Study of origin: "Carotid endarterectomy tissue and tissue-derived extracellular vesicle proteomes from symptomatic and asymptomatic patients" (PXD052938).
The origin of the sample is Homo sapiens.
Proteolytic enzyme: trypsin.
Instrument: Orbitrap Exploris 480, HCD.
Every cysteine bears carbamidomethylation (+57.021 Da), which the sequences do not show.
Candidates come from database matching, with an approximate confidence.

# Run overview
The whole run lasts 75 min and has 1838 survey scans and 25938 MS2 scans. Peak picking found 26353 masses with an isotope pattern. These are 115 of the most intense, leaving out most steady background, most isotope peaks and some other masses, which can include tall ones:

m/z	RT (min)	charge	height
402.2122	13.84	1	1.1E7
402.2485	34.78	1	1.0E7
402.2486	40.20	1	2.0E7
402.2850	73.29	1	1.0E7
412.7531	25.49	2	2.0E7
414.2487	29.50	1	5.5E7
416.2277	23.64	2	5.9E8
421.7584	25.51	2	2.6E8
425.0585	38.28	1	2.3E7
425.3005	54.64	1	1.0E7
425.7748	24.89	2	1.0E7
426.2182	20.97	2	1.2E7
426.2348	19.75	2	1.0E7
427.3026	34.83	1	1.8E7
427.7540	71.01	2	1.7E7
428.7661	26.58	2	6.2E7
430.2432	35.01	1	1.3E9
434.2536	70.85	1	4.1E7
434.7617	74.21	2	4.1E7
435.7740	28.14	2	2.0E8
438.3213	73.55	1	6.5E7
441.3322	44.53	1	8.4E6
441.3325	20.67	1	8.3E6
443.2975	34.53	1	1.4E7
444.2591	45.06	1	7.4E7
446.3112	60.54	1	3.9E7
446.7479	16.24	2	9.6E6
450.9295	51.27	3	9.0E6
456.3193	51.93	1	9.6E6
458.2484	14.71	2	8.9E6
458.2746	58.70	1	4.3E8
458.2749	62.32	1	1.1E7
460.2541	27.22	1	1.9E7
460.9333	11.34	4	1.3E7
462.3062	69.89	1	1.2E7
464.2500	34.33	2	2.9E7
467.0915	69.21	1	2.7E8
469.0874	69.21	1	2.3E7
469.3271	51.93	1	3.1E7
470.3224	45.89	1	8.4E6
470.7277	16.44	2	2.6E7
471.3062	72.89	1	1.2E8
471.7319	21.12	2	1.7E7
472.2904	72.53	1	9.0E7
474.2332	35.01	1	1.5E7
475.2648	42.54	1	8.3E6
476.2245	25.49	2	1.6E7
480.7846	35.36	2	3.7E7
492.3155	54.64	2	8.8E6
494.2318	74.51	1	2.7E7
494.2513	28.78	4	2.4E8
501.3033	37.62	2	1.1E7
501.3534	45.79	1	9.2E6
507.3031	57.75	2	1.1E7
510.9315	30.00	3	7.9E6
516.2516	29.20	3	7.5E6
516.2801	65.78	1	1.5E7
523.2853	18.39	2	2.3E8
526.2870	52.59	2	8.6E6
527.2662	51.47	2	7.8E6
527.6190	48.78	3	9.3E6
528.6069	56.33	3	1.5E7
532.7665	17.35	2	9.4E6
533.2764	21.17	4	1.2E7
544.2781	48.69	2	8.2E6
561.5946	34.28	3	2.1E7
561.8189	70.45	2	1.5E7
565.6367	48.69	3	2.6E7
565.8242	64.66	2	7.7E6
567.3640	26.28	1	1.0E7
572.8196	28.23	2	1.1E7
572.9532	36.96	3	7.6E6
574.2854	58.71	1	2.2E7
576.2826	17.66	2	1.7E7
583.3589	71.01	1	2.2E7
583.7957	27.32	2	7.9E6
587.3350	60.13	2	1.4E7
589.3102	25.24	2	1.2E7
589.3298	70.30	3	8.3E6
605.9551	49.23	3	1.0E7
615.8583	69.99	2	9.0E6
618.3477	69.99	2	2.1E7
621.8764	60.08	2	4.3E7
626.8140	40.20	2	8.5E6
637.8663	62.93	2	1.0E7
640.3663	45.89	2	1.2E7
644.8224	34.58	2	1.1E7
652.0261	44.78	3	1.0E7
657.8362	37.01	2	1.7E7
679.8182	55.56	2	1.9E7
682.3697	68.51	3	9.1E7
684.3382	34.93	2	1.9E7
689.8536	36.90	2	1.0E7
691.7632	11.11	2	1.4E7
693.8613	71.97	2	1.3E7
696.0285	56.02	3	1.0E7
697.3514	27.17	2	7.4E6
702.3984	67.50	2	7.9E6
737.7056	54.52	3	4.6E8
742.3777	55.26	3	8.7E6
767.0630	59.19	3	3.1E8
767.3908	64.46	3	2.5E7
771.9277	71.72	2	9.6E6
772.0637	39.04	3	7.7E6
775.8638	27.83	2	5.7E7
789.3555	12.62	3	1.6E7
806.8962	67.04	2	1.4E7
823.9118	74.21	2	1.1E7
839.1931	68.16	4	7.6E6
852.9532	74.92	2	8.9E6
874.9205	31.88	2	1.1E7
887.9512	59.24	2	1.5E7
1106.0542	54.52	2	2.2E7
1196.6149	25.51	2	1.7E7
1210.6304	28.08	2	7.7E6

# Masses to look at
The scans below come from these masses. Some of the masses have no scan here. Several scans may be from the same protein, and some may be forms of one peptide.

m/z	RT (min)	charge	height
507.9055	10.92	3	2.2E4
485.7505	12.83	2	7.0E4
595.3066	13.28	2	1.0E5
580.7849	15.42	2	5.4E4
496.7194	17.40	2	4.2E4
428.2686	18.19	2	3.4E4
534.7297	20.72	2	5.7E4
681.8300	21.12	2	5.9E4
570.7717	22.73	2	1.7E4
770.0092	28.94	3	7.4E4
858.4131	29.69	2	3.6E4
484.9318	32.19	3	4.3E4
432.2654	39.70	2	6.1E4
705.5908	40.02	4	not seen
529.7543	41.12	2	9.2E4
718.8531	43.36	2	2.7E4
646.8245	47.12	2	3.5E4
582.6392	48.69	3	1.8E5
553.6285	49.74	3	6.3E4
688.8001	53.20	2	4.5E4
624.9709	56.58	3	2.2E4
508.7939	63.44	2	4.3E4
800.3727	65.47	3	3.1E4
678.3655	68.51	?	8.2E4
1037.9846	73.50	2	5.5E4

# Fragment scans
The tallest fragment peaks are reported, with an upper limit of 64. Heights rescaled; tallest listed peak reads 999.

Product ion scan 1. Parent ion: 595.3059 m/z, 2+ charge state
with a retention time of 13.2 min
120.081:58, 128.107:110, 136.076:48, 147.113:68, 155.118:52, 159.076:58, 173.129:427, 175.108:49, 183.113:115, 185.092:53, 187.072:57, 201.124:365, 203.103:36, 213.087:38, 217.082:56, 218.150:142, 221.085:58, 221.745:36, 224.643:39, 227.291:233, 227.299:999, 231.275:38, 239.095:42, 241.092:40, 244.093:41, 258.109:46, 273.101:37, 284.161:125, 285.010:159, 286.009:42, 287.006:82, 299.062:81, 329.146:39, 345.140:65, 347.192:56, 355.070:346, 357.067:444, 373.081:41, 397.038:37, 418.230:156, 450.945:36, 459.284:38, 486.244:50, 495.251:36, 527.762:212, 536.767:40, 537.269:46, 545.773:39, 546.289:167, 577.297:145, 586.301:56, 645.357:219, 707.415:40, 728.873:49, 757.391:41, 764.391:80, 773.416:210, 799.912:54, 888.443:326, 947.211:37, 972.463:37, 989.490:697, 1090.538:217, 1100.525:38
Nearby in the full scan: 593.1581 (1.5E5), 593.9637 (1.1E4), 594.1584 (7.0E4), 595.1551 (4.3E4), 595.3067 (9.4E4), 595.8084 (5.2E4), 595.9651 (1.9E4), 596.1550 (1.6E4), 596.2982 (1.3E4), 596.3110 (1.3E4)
Putative peptide: VTTDQVQAEAK
Probability: 99%
Other contenders: none found
From: Immunoglobulin heavy constant mu (IGHM, P01871) (or a close relative)
Peak assignments: y9 at 989.490, a2 at 173.129, b2 at 201.124, y8 at 888.443, y6 at 645.357, y10 at 1090.538, y7 at 773.416, y5 at 546.289, y4 at 418.230, y2 at 218.150, b3-H2O at 284.161, b2-H2O at 183.113, y1 at 147.113, int. TDQ at 345.140, parent-H2O++ at 586.301, y3 at 347.192, int. TD at 217.082, int. TT-H2O at 185.092, y9-H2O++ at 486.244, int. TT-CO at 175.108, y10-H2O++ iso1 at 537.269, int. DQ at 244.093, y10-H2O++ at 536.767, int. QAE at 329.146, y10++ at 545.773, b9 at 972.463, int. TT at 203.103, y9++ at 495.251

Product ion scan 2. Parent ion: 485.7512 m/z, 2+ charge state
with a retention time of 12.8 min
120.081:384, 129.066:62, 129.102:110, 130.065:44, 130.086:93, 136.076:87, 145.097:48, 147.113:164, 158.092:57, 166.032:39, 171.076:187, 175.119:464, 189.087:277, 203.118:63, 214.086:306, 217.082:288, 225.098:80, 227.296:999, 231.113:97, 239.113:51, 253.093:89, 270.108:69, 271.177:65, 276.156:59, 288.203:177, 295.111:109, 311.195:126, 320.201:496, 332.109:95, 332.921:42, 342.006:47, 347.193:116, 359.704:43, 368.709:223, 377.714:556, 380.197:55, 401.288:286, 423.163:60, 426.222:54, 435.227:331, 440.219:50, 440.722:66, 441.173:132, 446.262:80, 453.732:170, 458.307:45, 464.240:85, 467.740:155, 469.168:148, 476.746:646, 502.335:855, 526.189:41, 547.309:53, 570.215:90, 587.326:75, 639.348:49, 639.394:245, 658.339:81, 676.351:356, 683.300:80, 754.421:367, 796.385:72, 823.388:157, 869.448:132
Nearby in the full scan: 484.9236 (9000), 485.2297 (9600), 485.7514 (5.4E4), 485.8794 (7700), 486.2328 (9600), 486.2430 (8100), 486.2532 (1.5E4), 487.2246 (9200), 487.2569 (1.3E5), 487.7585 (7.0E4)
Putative peptide: TDDHTLIR
Probability: 99%
Other contenders: none found
From: Annexin A5 (ANXA5, P08758)
Peak assignments: y4 at 502.335, parent-H2O++ at 476.746, y6++ at 377.714, y5++ at 320.201, y1 at 175.119, y6 at 754.421, y7++ at 435.227, b2 at 217.082, y3 at 401.288, a2 at 189.087, y5 at 639.394, y6-H2O++ at 368.709, y2 at 288.203, b4 at 469.168, a4 at 441.173, y7 at 869.448, y5-H2O++ at 311.195, b3 at 332.109, b5 at 570.215, int. DH at 253.093, b6 at 683.300, int. DH-CO at 225.098, b7 at 796.385, y2-NH3 at 271.177, y1-NH3 at 158.092, y7-H2O++ at 426.222, int. HT at 239.113

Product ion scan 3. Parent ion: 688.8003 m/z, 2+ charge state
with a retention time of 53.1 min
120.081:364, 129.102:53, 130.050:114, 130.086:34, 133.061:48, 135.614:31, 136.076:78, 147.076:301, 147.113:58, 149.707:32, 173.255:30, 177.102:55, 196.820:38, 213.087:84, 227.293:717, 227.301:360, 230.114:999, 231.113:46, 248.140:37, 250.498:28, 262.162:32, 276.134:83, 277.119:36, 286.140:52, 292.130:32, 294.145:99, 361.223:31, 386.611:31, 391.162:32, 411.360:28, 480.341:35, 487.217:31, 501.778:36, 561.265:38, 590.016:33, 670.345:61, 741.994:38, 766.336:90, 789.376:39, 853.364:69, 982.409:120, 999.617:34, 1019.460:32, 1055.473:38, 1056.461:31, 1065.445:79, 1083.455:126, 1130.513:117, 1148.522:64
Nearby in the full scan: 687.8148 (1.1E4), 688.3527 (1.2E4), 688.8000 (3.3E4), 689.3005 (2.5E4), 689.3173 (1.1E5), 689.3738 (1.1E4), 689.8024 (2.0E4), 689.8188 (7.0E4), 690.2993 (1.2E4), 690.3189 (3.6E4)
Putative peptide: M(+15.99)REWFSETFQ
Probability: 80%
Other contenders: MREW(+15.99)FSETFQ (20%)
From: Apolipoprotein C-I (APOC1, P02654)
Peak assignments, taking the likeliest candidate: immonium F at 120.081, y1 at 147.076, b8 at 1083.455, b7 at 982.409, y1-NH3 at 130.050, y2 at 294.145, b5 at 766.336, y2-H2O at 276.134, b8-H2O at 1065.445, b6 at 853.364, y2-NH3 at 277.119, b8-CH4SO at 1019.460

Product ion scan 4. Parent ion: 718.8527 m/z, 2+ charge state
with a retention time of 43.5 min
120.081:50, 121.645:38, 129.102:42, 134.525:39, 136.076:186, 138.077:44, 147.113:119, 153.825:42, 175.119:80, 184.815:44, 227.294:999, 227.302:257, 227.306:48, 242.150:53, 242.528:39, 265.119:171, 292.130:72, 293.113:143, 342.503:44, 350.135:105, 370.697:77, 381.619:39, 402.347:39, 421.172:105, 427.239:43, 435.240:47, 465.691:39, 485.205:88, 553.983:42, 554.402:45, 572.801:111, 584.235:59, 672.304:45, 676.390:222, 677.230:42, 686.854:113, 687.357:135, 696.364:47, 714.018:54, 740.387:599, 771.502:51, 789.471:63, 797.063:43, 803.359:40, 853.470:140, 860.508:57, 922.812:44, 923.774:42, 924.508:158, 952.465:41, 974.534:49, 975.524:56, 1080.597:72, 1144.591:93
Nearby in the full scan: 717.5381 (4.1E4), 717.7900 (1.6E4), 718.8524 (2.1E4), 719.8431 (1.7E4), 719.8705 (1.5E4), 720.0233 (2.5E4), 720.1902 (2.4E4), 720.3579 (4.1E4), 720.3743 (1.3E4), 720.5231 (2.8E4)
Putative peptide: YEGYALPHAIM(+15.99)R
Probability: 98%
Other contenders: none found
From: Actin, aortic smooth muscle (ACTA2, P62736) (or a close relative)
Peak assignments: y6 at 740.387, y6-CH4SO at 676.390, immonium Y at 136.076, a2 at 265.119, y8 at 924.508, b2 at 293.113, y7 at 853.470, parent-CH4SO++ iso1 at 687.357, parent-CH4SO++ at 686.854, y10++ at 572.801, b3 at 350.135, int. EGYA at 421.172, y10 at 1144.591, y1 at 175.119, y6++ at 370.697, y10-CH4SO at 1080.597, int. GYA at 292.130, y7-CH4SO at 789.471, b5 at 584.235, y8-CH4SO at 860.508, y3 at 435.240, y7++ at 427.239

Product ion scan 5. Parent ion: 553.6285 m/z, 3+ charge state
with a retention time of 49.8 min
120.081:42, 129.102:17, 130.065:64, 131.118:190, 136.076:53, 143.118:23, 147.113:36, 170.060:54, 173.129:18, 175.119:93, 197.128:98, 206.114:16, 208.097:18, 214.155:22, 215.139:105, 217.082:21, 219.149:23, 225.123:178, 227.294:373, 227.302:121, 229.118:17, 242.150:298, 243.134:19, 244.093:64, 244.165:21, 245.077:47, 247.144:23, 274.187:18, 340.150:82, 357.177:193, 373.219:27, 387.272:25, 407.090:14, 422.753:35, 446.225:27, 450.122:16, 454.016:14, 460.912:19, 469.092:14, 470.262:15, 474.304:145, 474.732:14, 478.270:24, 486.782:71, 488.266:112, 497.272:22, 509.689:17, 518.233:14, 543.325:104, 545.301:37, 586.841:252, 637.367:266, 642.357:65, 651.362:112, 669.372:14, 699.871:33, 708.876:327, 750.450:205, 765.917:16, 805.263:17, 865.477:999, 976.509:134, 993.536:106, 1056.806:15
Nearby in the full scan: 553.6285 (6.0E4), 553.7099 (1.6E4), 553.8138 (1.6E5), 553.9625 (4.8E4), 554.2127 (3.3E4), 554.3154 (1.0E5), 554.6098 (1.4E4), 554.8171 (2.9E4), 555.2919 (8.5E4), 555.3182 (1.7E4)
Putative peptide: ELDESLQVAERLTR
Probability: 99%
Other contenders: none found
From: Clusterin (CLU, P10909)
Peak assignments: y12++ at 708.876, y10++ at 586.841, b2-H2O at 225.123, y11++ at 651.362, a2 at 215.139, y9++ at 543.325, y1 at 175.119, b3-H2O at 340.150, y8++ at 486.782, y11-H2O++ at 642.357, y7++ at 422.753, y12-H2O++ at 699.871, y6++ at 373.219, y8-NH3++ at 478.270, b2 at 243.134
Apparently also in the isolation window: LQDLYSIVR [z=2] - b2 at 242.150, y2 at 274.187, b3 at 357.177, y3 at 387.272, b4 at 470.262, y4 at 474.304, y5 at 637.367, y6 at 750.450, y7 at 865.477, y8 at 993.536

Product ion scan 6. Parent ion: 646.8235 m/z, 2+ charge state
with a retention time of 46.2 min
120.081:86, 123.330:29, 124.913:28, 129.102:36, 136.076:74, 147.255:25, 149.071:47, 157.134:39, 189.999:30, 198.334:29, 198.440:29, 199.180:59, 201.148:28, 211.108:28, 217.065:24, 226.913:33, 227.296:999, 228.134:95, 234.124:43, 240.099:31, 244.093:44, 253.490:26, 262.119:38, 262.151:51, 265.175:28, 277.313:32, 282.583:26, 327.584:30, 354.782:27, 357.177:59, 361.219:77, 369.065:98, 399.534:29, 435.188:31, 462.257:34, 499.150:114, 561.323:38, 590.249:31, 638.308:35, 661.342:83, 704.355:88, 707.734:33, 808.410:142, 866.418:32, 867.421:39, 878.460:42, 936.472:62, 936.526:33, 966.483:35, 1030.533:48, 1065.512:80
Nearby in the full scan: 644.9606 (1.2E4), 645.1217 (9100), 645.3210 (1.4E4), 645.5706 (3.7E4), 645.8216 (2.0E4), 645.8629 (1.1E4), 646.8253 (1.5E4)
Putative peptide: LNEQFNWVSR
Probability: 99%
Other contenders: none found
From: Clusterin (CLU, P10909)
Peak assignments: y6 at 808.410, b2 at 228.134, immonium F at 120.081, y5 at 661.342, y8 at 1065.512, y3 at 361.219, y7 at 936.472, b3 at 357.177, y2 at 262.151, parent-NH3++ at 638.308, b2-NH3 at 211.108

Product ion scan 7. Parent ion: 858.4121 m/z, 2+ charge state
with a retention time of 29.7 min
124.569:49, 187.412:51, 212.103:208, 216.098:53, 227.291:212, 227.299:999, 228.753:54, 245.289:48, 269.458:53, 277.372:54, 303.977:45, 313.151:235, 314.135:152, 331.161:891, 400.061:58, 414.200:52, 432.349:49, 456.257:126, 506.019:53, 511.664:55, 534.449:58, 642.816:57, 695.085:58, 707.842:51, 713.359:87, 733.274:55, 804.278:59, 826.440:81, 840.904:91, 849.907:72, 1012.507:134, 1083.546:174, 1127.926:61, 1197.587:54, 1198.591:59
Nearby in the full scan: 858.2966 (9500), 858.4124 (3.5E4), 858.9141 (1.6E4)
Putative peptide: ALRDGAELGEAGGSTPNT
Probability: 90%
Other contenders: none found
From: Mas-related G-protein coupled receptor member F (MRGPRF, Q96AM1)
Peak assignments: y3 at 331.161, y3-H2O at 313.151, int. PN at 212.103, b11 at 1083.546, y3-NH3 at 314.135, b10 at 1012.507, b4 at 456.257, b7 at 713.359, b8 at 826.440, parent-NH3++ at 849.907, b13 iso1 at 1198.591, b14++ at 642.816, b13 at 1197.587, y2-H2O at 216.098, y4-H2O at 414.200

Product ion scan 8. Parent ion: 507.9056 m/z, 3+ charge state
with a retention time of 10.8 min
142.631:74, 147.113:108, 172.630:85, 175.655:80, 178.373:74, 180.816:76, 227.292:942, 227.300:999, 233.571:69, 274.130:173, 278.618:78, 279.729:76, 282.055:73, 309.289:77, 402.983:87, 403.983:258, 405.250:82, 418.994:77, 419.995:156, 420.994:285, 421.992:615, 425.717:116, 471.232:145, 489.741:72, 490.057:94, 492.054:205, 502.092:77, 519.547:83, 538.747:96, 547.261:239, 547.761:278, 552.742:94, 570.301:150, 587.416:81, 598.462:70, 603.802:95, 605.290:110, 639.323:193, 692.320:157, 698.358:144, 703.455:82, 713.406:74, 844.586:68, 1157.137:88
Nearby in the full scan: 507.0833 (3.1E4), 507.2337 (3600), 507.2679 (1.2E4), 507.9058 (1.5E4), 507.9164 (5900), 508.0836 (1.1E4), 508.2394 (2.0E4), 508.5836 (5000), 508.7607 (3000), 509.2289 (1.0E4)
Putative peptide: EDALNETRESETK
Probability: 90%
Other contenders: none found
From: Clusterin (CLU, P10909)
Peak assignments: y9++ iso1 at 547.761, y9++ at 547.261, y11++ at 639.323, y7++ at 425.717, y1 at 147.113, y9-NH3++ at 538.747, y10++ at 603.802
Apparently also in the isolation window: RDQAVM(+15.99)ISGESGAGK [z=3] - b4 at 471.232, b5 at 570.301, y7 at 605.290, y8 at 692.320

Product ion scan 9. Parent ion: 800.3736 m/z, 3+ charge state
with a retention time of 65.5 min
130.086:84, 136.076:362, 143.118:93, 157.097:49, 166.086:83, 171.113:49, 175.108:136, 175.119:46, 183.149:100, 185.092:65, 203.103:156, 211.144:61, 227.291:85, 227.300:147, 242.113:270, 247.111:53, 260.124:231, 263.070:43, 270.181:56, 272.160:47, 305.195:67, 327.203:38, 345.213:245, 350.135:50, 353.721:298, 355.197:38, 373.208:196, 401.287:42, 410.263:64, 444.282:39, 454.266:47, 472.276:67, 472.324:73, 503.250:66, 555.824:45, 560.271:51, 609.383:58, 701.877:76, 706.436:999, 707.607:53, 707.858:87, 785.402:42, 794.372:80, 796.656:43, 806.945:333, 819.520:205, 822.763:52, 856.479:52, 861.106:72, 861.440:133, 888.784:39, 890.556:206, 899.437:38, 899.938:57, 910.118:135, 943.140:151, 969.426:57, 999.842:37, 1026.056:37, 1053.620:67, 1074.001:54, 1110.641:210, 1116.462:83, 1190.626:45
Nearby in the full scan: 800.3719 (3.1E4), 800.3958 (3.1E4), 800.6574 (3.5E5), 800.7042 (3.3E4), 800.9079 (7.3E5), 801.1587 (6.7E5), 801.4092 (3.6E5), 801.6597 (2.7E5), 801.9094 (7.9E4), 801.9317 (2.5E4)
Putative peptide: TTGIVM(+15.99)DSGDGVTHTVPIYEGYA
Probability: 80%
Other contenders: none of these (20%)
From: Actin, cytoplasmic 2 (ACTG1, P63261) (or a close relative), if the peptide is right
Peak assignments: immonium Y at 136.076, b3-H2O at 242.113, a4 at 345.213, b3 at 260.124, b4 at 373.208, b2 at 203.103, a2 at 175.108, b16++ at 794.372, b5 at 472.276, int. PIYE at 503.250, b2-H2O at 185.092, b18++ iso1 at 899.938, int. GIV at 270.181, b21++ at 1074.001, int. PIYEG at 560.271, int. YEG at 350.135, b5-H2O at 454.266, int. TGI at 272.160, a5 at 444.282, b18++ at 899.437, b4-H2O at 355.197

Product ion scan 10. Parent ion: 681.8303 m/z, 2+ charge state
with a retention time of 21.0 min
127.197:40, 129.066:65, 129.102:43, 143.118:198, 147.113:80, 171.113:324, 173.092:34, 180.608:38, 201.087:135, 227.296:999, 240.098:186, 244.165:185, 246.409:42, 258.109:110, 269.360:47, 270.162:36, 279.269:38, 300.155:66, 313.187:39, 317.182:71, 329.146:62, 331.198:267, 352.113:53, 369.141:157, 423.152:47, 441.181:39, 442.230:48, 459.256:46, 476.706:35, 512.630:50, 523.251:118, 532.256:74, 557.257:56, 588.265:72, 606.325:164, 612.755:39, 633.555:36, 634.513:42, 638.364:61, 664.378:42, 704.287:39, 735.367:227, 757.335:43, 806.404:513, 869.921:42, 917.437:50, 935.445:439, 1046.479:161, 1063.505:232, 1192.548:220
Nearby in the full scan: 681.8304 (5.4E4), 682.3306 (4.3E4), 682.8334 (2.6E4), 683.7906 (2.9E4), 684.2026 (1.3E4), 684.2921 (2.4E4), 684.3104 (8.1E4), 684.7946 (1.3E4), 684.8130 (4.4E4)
Putative peptide: VAEQEAEFQSPK
Probability: 99%
Other contenders: none found
From: Inter-alpha-trypsin inhibitor heavy chain H4 (ITIH4, Q14624)
Peak assignments: y7 at 806.404, y8 at 935.445, b2 at 171.113, y3 at 331.198, y9 at 1063.505, y6 at 735.367, y10 at 1192.548, a2 at 143.118, int. EQ-H2O at 240.098, y2 at 244.165, y5 at 606.325, y9-NH3 at 1046.479, int. AE at 201.087, y9-H2O++ at 523.251, int. EQ at 258.109, y1 at 147.113, y9++ at 532.256, y10-NH3++ at 588.265, b3 at 300.155, int. AEQ at 329.146, b5 at 557.257, y8-H2O at 917.437, y4-NH3 at 442.230, y4 at 459.256, y1-H2O at 129.102, b7 at 757.335, y3-H2O at 313.187, int. AE-CO at 173.092

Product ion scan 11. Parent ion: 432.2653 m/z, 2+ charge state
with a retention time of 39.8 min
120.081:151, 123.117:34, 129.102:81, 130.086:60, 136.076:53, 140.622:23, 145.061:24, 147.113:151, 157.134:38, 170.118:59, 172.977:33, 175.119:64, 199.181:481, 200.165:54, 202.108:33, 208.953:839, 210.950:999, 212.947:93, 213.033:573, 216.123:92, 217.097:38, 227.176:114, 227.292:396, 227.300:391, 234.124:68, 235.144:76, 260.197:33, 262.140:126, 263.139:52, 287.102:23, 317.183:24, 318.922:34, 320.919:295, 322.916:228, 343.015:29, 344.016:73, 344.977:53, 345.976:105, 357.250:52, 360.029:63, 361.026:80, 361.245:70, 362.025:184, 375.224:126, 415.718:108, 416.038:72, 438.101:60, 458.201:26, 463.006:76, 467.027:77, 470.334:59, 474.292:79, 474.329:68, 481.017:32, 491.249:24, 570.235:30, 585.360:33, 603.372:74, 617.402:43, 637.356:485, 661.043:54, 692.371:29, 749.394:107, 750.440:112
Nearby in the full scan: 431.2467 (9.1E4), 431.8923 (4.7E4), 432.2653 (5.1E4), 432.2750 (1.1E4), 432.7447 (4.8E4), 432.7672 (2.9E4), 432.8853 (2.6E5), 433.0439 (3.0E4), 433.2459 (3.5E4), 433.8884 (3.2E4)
Putative peptide: LIYVLDK
Probability: 99%
Other contenders: none found
From: Complement component C9 (C9, P02748)
Peak assignments: y5 at 637.356, a2 at 199.181, y1 at 147.113, y3 at 375.224, y2 at 262.140, b2 at 227.176, y6 at 750.440, y1-H2O at 129.102, y4 at 474.292, y1-NH3 at 130.086, immonium Y at 136.076, int. YVLD at 491.249

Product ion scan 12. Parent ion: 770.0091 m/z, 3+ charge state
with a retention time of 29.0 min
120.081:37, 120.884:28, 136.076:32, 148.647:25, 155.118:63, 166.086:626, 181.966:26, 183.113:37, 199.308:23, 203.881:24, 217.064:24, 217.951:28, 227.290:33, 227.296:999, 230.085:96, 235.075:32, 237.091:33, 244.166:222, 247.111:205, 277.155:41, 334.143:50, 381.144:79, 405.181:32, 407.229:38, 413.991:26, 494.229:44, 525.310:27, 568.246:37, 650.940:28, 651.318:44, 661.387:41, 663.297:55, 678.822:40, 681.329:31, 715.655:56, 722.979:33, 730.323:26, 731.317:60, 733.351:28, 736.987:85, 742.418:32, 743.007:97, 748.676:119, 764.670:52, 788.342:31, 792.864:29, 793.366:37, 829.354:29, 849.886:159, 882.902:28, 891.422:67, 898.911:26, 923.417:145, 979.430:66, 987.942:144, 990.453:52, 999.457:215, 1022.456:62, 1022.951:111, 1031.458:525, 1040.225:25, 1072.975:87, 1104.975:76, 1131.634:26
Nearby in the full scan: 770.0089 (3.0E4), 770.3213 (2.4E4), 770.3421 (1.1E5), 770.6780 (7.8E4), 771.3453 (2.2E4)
Putative peptide: VM(+15.99)SEFNNNFRQQM(+15.99)ENYPK
Probability: 99%
Other contenders: none found
From: CD63 antigen (CD63, P08962)
Peak assignments: y16++ at 1031.458, y2 at 244.166, y16-CH4SO++ at 999.457, b2 at 247.111, y13++ at 849.886, y14++ at 923.417, y15++ at 987.942, parent-CH4SO+++ at 748.676, y16-NH3++ at 1022.951, y17-CH4SO++ at 1072.975, y17+++ at 736.987, y17++ at 1104.975, y14-CH4SO++ at 891.422, y15-NH3++ at 979.430, y16-H2O++ at 1022.456, b3 at 334.143, y10++ at 678.822, y3 at 407.229, immonium F at 120.081, b2-CH4SO at 183.113, y12++ iso1 at 793.366, immonium Y at 136.076, y12++ at 792.864, y6-CH4SO at 733.351

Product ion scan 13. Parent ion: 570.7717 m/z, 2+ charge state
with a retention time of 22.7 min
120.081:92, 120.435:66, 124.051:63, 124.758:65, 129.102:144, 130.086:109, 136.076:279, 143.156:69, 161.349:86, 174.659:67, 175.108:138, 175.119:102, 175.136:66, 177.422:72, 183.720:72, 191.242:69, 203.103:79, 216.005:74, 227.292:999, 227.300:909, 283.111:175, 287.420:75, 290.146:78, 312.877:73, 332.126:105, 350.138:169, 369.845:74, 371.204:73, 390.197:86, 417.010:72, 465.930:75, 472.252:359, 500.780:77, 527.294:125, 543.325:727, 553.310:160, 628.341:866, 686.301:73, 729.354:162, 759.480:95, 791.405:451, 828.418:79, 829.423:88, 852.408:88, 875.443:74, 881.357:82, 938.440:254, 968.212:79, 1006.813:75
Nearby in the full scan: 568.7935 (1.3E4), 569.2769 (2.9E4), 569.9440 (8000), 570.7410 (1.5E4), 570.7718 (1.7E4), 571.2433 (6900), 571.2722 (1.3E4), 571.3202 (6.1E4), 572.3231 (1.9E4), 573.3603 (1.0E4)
Putative peptide: TTM(+15.99)YPGIADR
Probability: 99%
Other contenders: none found
From: Actin, aortic smooth muscle (ACTA2, P62736) (or a close relative)
Peak assignments: y6 at 628.341, y7 at 791.405, immonium Y at 136.076, y8 at 938.440, b3 at 350.138, a2 at 175.108, b3-H2O at 332.126, y1 at 175.119, b2 at 203.103, y2 at 290.146

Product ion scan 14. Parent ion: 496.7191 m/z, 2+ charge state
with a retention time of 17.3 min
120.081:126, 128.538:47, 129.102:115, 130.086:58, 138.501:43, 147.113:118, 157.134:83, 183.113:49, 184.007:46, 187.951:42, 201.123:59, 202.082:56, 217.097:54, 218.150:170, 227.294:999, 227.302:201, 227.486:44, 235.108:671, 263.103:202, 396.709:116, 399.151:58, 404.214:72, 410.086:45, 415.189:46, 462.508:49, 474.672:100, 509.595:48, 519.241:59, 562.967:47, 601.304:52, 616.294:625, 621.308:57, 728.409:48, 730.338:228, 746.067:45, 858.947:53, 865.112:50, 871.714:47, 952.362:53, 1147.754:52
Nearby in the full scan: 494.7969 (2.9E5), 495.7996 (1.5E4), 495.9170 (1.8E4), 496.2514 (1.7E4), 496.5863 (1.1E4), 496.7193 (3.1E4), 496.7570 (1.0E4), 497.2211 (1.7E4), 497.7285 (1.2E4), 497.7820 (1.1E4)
Putative peptide: DFNPDADAK
Probability: 99%
Other contenders: none found
From: Annexin A6 (ANXA6, P08133)
Peak assignments: a2 at 235.108, y6 at 616.294, y7 at 730.338, b2 at 263.103, y2 at 218.150, immonium F at 120.081, y1 at 147.113, y1-H2O at 129.102, y4 at 404.214, y5 at 519.241, y2-NH3 at 201.123, int. PDAD at 399.151, y1-NH3 at 130.086

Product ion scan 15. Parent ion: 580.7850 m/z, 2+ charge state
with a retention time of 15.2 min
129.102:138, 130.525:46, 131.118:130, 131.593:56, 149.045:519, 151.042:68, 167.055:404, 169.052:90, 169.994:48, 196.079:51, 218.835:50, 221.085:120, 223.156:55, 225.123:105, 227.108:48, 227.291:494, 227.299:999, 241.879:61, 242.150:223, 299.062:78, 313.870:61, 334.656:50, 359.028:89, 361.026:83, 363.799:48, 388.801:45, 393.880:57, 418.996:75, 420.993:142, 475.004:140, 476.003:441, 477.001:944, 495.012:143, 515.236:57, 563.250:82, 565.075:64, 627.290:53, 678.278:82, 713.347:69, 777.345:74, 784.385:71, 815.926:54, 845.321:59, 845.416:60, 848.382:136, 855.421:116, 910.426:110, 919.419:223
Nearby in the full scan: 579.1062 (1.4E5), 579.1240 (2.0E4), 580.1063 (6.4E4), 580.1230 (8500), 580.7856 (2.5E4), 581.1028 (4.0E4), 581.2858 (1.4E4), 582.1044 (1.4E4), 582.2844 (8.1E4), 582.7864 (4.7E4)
Putative peptide: LQAAVDGPM(+15.99)DK
Probability: 90%
Other contenders: none found
From: B-cell receptor-associated protein 31 (BCAP31, P51572)
Peak assignments: y9 at 919.419, b2 at 242.150, y1-H2O at 129.102, y8 at 848.382, y9-CH4SO at 855.421, b2-NH3 at 225.123, y5 at 563.250, y6 at 678.278, y7 at 777.345, y8-CH4SO at 784.385, y7-CH4SO at 713.347, y10-H2O++ at 515.236

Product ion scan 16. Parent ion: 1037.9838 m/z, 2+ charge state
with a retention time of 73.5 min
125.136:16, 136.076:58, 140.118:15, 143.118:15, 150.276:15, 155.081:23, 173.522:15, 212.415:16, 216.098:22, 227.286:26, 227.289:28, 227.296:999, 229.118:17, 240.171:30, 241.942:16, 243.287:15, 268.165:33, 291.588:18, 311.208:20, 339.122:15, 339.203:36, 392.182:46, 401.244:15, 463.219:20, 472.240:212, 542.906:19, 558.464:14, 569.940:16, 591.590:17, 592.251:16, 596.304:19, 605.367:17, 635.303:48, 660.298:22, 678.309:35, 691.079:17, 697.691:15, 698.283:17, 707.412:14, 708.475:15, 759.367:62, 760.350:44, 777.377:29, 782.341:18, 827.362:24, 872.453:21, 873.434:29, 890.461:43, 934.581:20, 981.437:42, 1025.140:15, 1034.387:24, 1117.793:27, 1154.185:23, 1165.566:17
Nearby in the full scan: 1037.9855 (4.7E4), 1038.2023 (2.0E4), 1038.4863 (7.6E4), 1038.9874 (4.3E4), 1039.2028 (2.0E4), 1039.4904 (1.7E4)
Putative peptide: DLYANTVLSGGTTM(+15.99)YPGIAD
Probability: 90%
Other contenders: none found
From: Actin, cytoplasmic 2 (ACTG1, P63261) (or a close relative)
Peak assignments: y5 at 472.240, b7-H2O at 759.367, immonium Y at 136.076, y6 at 635.303, b3 at 392.182, b7-NH3 at 760.350, b8 at 890.461, int. PGIA at 339.203, b6 at 678.309, int. PGI at 268.165, b8-NH3 at 873.434, b7 at 777.377, b6-H2O at 660.298, int. GGT at 216.098, b8-H2O at 872.453, b4 at 463.219, y7 at 782.341, b2 at 229.118

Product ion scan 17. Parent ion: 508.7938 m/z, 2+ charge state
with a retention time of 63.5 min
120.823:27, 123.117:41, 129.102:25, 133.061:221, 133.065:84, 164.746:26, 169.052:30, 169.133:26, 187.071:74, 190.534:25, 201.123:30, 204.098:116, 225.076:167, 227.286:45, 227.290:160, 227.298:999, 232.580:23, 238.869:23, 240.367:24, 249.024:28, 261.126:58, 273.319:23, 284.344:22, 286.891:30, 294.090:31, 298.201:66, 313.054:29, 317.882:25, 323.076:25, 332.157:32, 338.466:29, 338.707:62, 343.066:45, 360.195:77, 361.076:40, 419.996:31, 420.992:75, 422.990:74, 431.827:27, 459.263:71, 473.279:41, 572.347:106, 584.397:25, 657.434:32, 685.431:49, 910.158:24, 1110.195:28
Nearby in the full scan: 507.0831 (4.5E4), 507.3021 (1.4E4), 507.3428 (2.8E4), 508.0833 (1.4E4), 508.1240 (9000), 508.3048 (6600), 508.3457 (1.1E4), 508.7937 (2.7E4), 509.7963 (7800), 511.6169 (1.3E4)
Putative peptide: M(+15.99)LVVLLQAN
Probability: 99%
Other contenders: none found
From: Annexin A5 (ANXA5, P08758)
Peak assignments: y1 at 133.061, y2 at 204.098, b5 at 572.347, b3 at 360.195, y2-NH3 at 187.071, b4 at 459.263, b2 at 261.126, b6 at 685.431, y3 at 332.157, a6 at 657.434

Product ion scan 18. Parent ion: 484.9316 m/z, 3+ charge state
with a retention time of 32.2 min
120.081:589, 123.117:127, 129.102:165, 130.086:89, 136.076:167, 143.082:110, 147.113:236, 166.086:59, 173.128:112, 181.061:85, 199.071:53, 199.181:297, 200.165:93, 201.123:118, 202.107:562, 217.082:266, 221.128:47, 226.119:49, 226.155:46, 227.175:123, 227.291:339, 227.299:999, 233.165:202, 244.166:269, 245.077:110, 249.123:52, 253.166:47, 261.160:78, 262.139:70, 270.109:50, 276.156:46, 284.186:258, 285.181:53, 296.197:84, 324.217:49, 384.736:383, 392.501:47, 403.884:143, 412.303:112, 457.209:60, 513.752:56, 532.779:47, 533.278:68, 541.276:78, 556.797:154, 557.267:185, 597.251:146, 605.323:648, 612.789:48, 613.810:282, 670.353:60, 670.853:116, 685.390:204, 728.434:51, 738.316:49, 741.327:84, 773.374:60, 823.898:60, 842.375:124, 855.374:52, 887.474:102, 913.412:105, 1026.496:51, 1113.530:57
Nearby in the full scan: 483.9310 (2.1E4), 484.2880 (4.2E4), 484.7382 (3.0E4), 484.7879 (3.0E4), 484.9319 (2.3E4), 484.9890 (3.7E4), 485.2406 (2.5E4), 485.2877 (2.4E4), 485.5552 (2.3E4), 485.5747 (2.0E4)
Putative peptide: ILISLATGHREEGG
Probability: 99%
Other contenders: none found
From: Annexin A6 (ANXA6, P08133)
Peak assignments: a2 at 199.181, y12++ at 613.810, y11++ at 557.267, y8 at 842.375, b2 at 227.175, y9 at 913.412, y7 at 741.327, y9++ at 457.209, y13++ at 670.353, y11 at 1113.530, y10++ at 513.752, y10 at 1026.496

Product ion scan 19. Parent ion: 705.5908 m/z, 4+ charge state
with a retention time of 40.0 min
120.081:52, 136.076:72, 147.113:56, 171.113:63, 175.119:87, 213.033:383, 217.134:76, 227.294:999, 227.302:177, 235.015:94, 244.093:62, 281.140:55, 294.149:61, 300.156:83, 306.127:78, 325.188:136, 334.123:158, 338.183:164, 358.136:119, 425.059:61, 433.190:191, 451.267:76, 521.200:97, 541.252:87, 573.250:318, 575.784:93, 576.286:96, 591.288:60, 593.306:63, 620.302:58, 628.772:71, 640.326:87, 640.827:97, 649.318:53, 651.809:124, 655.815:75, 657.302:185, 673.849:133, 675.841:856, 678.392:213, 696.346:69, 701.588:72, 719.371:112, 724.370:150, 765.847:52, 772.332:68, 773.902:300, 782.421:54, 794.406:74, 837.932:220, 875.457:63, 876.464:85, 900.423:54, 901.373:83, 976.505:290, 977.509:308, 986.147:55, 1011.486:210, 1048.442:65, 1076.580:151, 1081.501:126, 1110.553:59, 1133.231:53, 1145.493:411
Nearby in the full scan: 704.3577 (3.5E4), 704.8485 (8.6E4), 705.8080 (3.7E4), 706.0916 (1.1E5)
Putative peptide: SIHLSDERNLNAPVQPFEDPEHM(+15.99)K
Probability: 99%
Other contenders: none found
From: Prolow-density lipoprotein receptor-related protein 1 (LRP1, Q07954)
Peak assignments: b12++ at 675.841, y9 at 1145.493, y9++ at 573.250, b14++ at 773.902, b15++ at 837.932, y5 at 657.302, b3 at 338.183, b13++ at 724.370, int. PVQ at 325.188, y9-CH4SO at 1081.501, b11++ iso1 at 640.827, y9-CH4SO++ at 541.252, b11++ at 640.326, y7 at 901.373, b4-H2O++ at 217.134, b4 at 451.267, y10-NH3++ at 628.772, y6 at 772.332, y8 at 1048.442, y5-CH4SO at 593.306, y2 at 294.149, y1 at 147.113, immonium F at 120.081

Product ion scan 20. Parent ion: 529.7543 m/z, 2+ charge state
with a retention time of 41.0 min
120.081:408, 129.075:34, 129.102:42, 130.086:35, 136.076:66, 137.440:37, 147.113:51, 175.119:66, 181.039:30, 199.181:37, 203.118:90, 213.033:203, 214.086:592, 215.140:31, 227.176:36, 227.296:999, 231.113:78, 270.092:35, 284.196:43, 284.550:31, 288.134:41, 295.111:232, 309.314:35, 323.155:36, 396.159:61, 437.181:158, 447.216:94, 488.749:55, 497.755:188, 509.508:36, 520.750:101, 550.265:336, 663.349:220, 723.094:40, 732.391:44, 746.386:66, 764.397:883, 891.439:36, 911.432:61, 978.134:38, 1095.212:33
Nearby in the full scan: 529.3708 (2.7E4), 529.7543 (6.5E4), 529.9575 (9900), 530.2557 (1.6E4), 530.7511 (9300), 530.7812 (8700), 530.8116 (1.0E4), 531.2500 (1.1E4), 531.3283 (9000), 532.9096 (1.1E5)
Putative peptide: no confident match

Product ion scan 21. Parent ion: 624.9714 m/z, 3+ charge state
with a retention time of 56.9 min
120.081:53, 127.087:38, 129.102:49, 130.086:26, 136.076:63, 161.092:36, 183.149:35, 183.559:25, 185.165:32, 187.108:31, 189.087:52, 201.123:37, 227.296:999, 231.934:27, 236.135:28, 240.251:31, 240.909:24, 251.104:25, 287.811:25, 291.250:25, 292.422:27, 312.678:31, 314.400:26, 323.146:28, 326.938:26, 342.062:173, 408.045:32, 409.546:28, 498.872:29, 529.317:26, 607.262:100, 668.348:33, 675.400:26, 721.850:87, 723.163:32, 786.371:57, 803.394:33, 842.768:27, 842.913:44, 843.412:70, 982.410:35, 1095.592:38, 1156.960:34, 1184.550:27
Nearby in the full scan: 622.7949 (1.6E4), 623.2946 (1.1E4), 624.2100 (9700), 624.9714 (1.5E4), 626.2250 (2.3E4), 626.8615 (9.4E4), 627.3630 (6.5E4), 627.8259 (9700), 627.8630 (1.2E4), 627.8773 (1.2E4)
Putative peptide: TSLEDFYLDEERTVR
Probability: 60%
Other contenders: none of these (40%)
From: Pigment epithelium-derived factor (SERPINF1, P36955), if the peptide is right
Peak assignments: y11++ at 721.850, y13++ iso1 at 843.412, immonium Y at 136.076, y12++ at 786.371, immonium F at 120.081, b2 at 189.087, y13++ at 842.913, a2 at 161.092

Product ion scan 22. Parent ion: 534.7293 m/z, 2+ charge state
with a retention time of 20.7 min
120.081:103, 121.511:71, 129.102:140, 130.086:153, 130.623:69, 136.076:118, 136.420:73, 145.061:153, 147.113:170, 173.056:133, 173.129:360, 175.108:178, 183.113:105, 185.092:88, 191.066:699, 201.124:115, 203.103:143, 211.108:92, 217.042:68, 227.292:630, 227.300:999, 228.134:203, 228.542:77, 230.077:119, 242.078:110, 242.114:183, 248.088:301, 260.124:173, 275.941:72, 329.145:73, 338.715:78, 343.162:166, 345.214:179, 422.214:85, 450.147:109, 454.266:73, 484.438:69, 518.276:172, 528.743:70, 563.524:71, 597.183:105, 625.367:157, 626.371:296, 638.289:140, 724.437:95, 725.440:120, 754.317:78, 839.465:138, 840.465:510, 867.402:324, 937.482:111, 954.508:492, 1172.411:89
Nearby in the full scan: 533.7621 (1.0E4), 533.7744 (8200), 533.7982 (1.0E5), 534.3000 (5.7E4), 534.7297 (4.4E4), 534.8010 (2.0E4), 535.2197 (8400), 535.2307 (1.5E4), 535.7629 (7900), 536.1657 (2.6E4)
Putative peptide: TTGIVM(+15.99)DSGDG
Probability: 99%
Other contenders: none found
From: Actin, cytoplasmic 2 (ACTG1, P63261) (or a close relative)
Peak assignments: y2 at 191.066, y3 at 248.088, b3-H2O at 242.114, a2 at 175.108, b3 at 260.124, b2 at 203.103, y2-H2O at 173.056, y3-H2O at 230.077, y5 at 450.147, y6 at 597.183, b2-H2O at 185.092, b5-H2O at 454.266

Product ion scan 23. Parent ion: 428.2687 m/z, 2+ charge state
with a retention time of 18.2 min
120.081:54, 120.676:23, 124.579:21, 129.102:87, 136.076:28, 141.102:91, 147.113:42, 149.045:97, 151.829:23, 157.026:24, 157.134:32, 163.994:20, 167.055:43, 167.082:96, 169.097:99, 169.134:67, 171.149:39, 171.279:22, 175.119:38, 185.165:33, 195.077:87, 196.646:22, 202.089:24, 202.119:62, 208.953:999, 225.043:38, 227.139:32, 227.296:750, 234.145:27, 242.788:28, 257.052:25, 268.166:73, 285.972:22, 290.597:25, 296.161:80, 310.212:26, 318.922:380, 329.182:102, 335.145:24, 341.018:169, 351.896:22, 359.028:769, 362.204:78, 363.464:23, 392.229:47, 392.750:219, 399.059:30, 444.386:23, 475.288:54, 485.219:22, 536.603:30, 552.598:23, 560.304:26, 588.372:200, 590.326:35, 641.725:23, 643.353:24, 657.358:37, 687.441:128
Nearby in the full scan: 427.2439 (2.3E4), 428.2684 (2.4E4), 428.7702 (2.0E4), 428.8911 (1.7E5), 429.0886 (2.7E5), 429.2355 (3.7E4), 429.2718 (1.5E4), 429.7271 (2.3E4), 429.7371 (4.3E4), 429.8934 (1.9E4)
Putative peptide: APVLISQK
Probability: 99%
Other contenders: none found
From: Complement component C9 (C9, P02748) (or a close relative)
Peak assignments: y7++ at 392.750, y5 at 588.372, y6 at 687.441, b2 at 169.097, a2 at 141.102, y1-H2O at 129.102, y3 at 362.204, b3 at 268.166, y4 at 475.288, y1 at 147.113

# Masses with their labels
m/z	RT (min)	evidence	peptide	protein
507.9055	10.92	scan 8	EDALNETRESETK	CLU
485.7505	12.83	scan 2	TDDHTLIR	ANXA5
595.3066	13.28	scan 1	VTTDQVQAEAK	IGHM (or a close relative)
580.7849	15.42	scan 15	LQAAVDGPM(+15.99)DK	BCAP31
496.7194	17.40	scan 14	DFNPDADAK	ANXA6
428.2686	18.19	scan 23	APVLISQK	C9 (or a close relative)
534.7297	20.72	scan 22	TTGIVM(+15.99)DSGDG	ACTG1 (or a close relative)
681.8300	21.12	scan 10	VAEQEAEFQSPK	ITIH4
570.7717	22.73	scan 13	TTM(+15.99)YPGIADR	ACTA2 (or a close relative)
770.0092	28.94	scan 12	VM(+15.99)SEFNNNFRQQM(+15.99)ENYPK	CD63
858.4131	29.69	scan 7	ALRDGAELGEAGGSTPNT	MRGPRF
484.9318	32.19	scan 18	ILISLATGHREEGG	ANXA6
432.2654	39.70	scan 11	LIYVLDK	C9
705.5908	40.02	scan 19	SIHLSDERNLNAPVQPFEDPEHM(+15.99)K	LRP1
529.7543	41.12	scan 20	unlabelled	-
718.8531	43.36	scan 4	YEGYALPHAIM(+15.99)R	ACTA2 (or a close relative)
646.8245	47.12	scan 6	LNEQFNWVSR	CLU
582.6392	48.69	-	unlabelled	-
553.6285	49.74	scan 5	ELDESLQVAERLTR	CLU
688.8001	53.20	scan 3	M(+15.99)REWFSETFQ (site uncertain)	APOC1
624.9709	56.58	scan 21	TSLEDFYLDEERTVR (uncertain)	SERPINF1, if the peptide is right
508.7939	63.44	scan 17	M(+15.99)LVVLLQAN	ANXA5
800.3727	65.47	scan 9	TTGIVM(+15.99)DSGDGVTHTVPIYEGYA (uncertain)	ACTG1 (or a close relative), if the peptide is right
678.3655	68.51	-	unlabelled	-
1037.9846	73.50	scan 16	DLYANTVLSGGTTM(+15.99)YPGIAD	ACTG1 (or a close relative)

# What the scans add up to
- Scans 2 and 17: 2 peptides of Annexin A5 (ANXA5, P08758). These scans cover residues 152-160 and 264-271 of its 320 residues.
- Scans 4 and 13: 2 peptides of Actin, aortic smooth muscle (ACTA2, P62736). These scans cover residues 168-179 and 305-314 of its 377 residues. Each could also come from a close relative.
- Scans 5, 6 and 8: 3 peptides of Clusterin (CLU, P10909). These scans cover residues 82-94, 326-339 and 362-371 of its 449 residues.
- Scans 11 and 23: 2 peptides of Complement component C9 (C9, P02748). These scans cover residues 358-364 and 465-472 of its 559 residues. 1 of the peptides could also come from a close relative.
- Scans 14 and 18: 2 peptides of Annexin A6 (ANXA6, P08133). These scans cover residues 362-370 and 500-513 of its 673 residues.
- Scans 16 and 22: 2 peptides of Actin, cytoplasmic 2 (ACTG1, P63261). These scans cover residues 148-158 and 292-311 of its 375 residues. Each could also come from a close relative. Scan 9 may belong here too.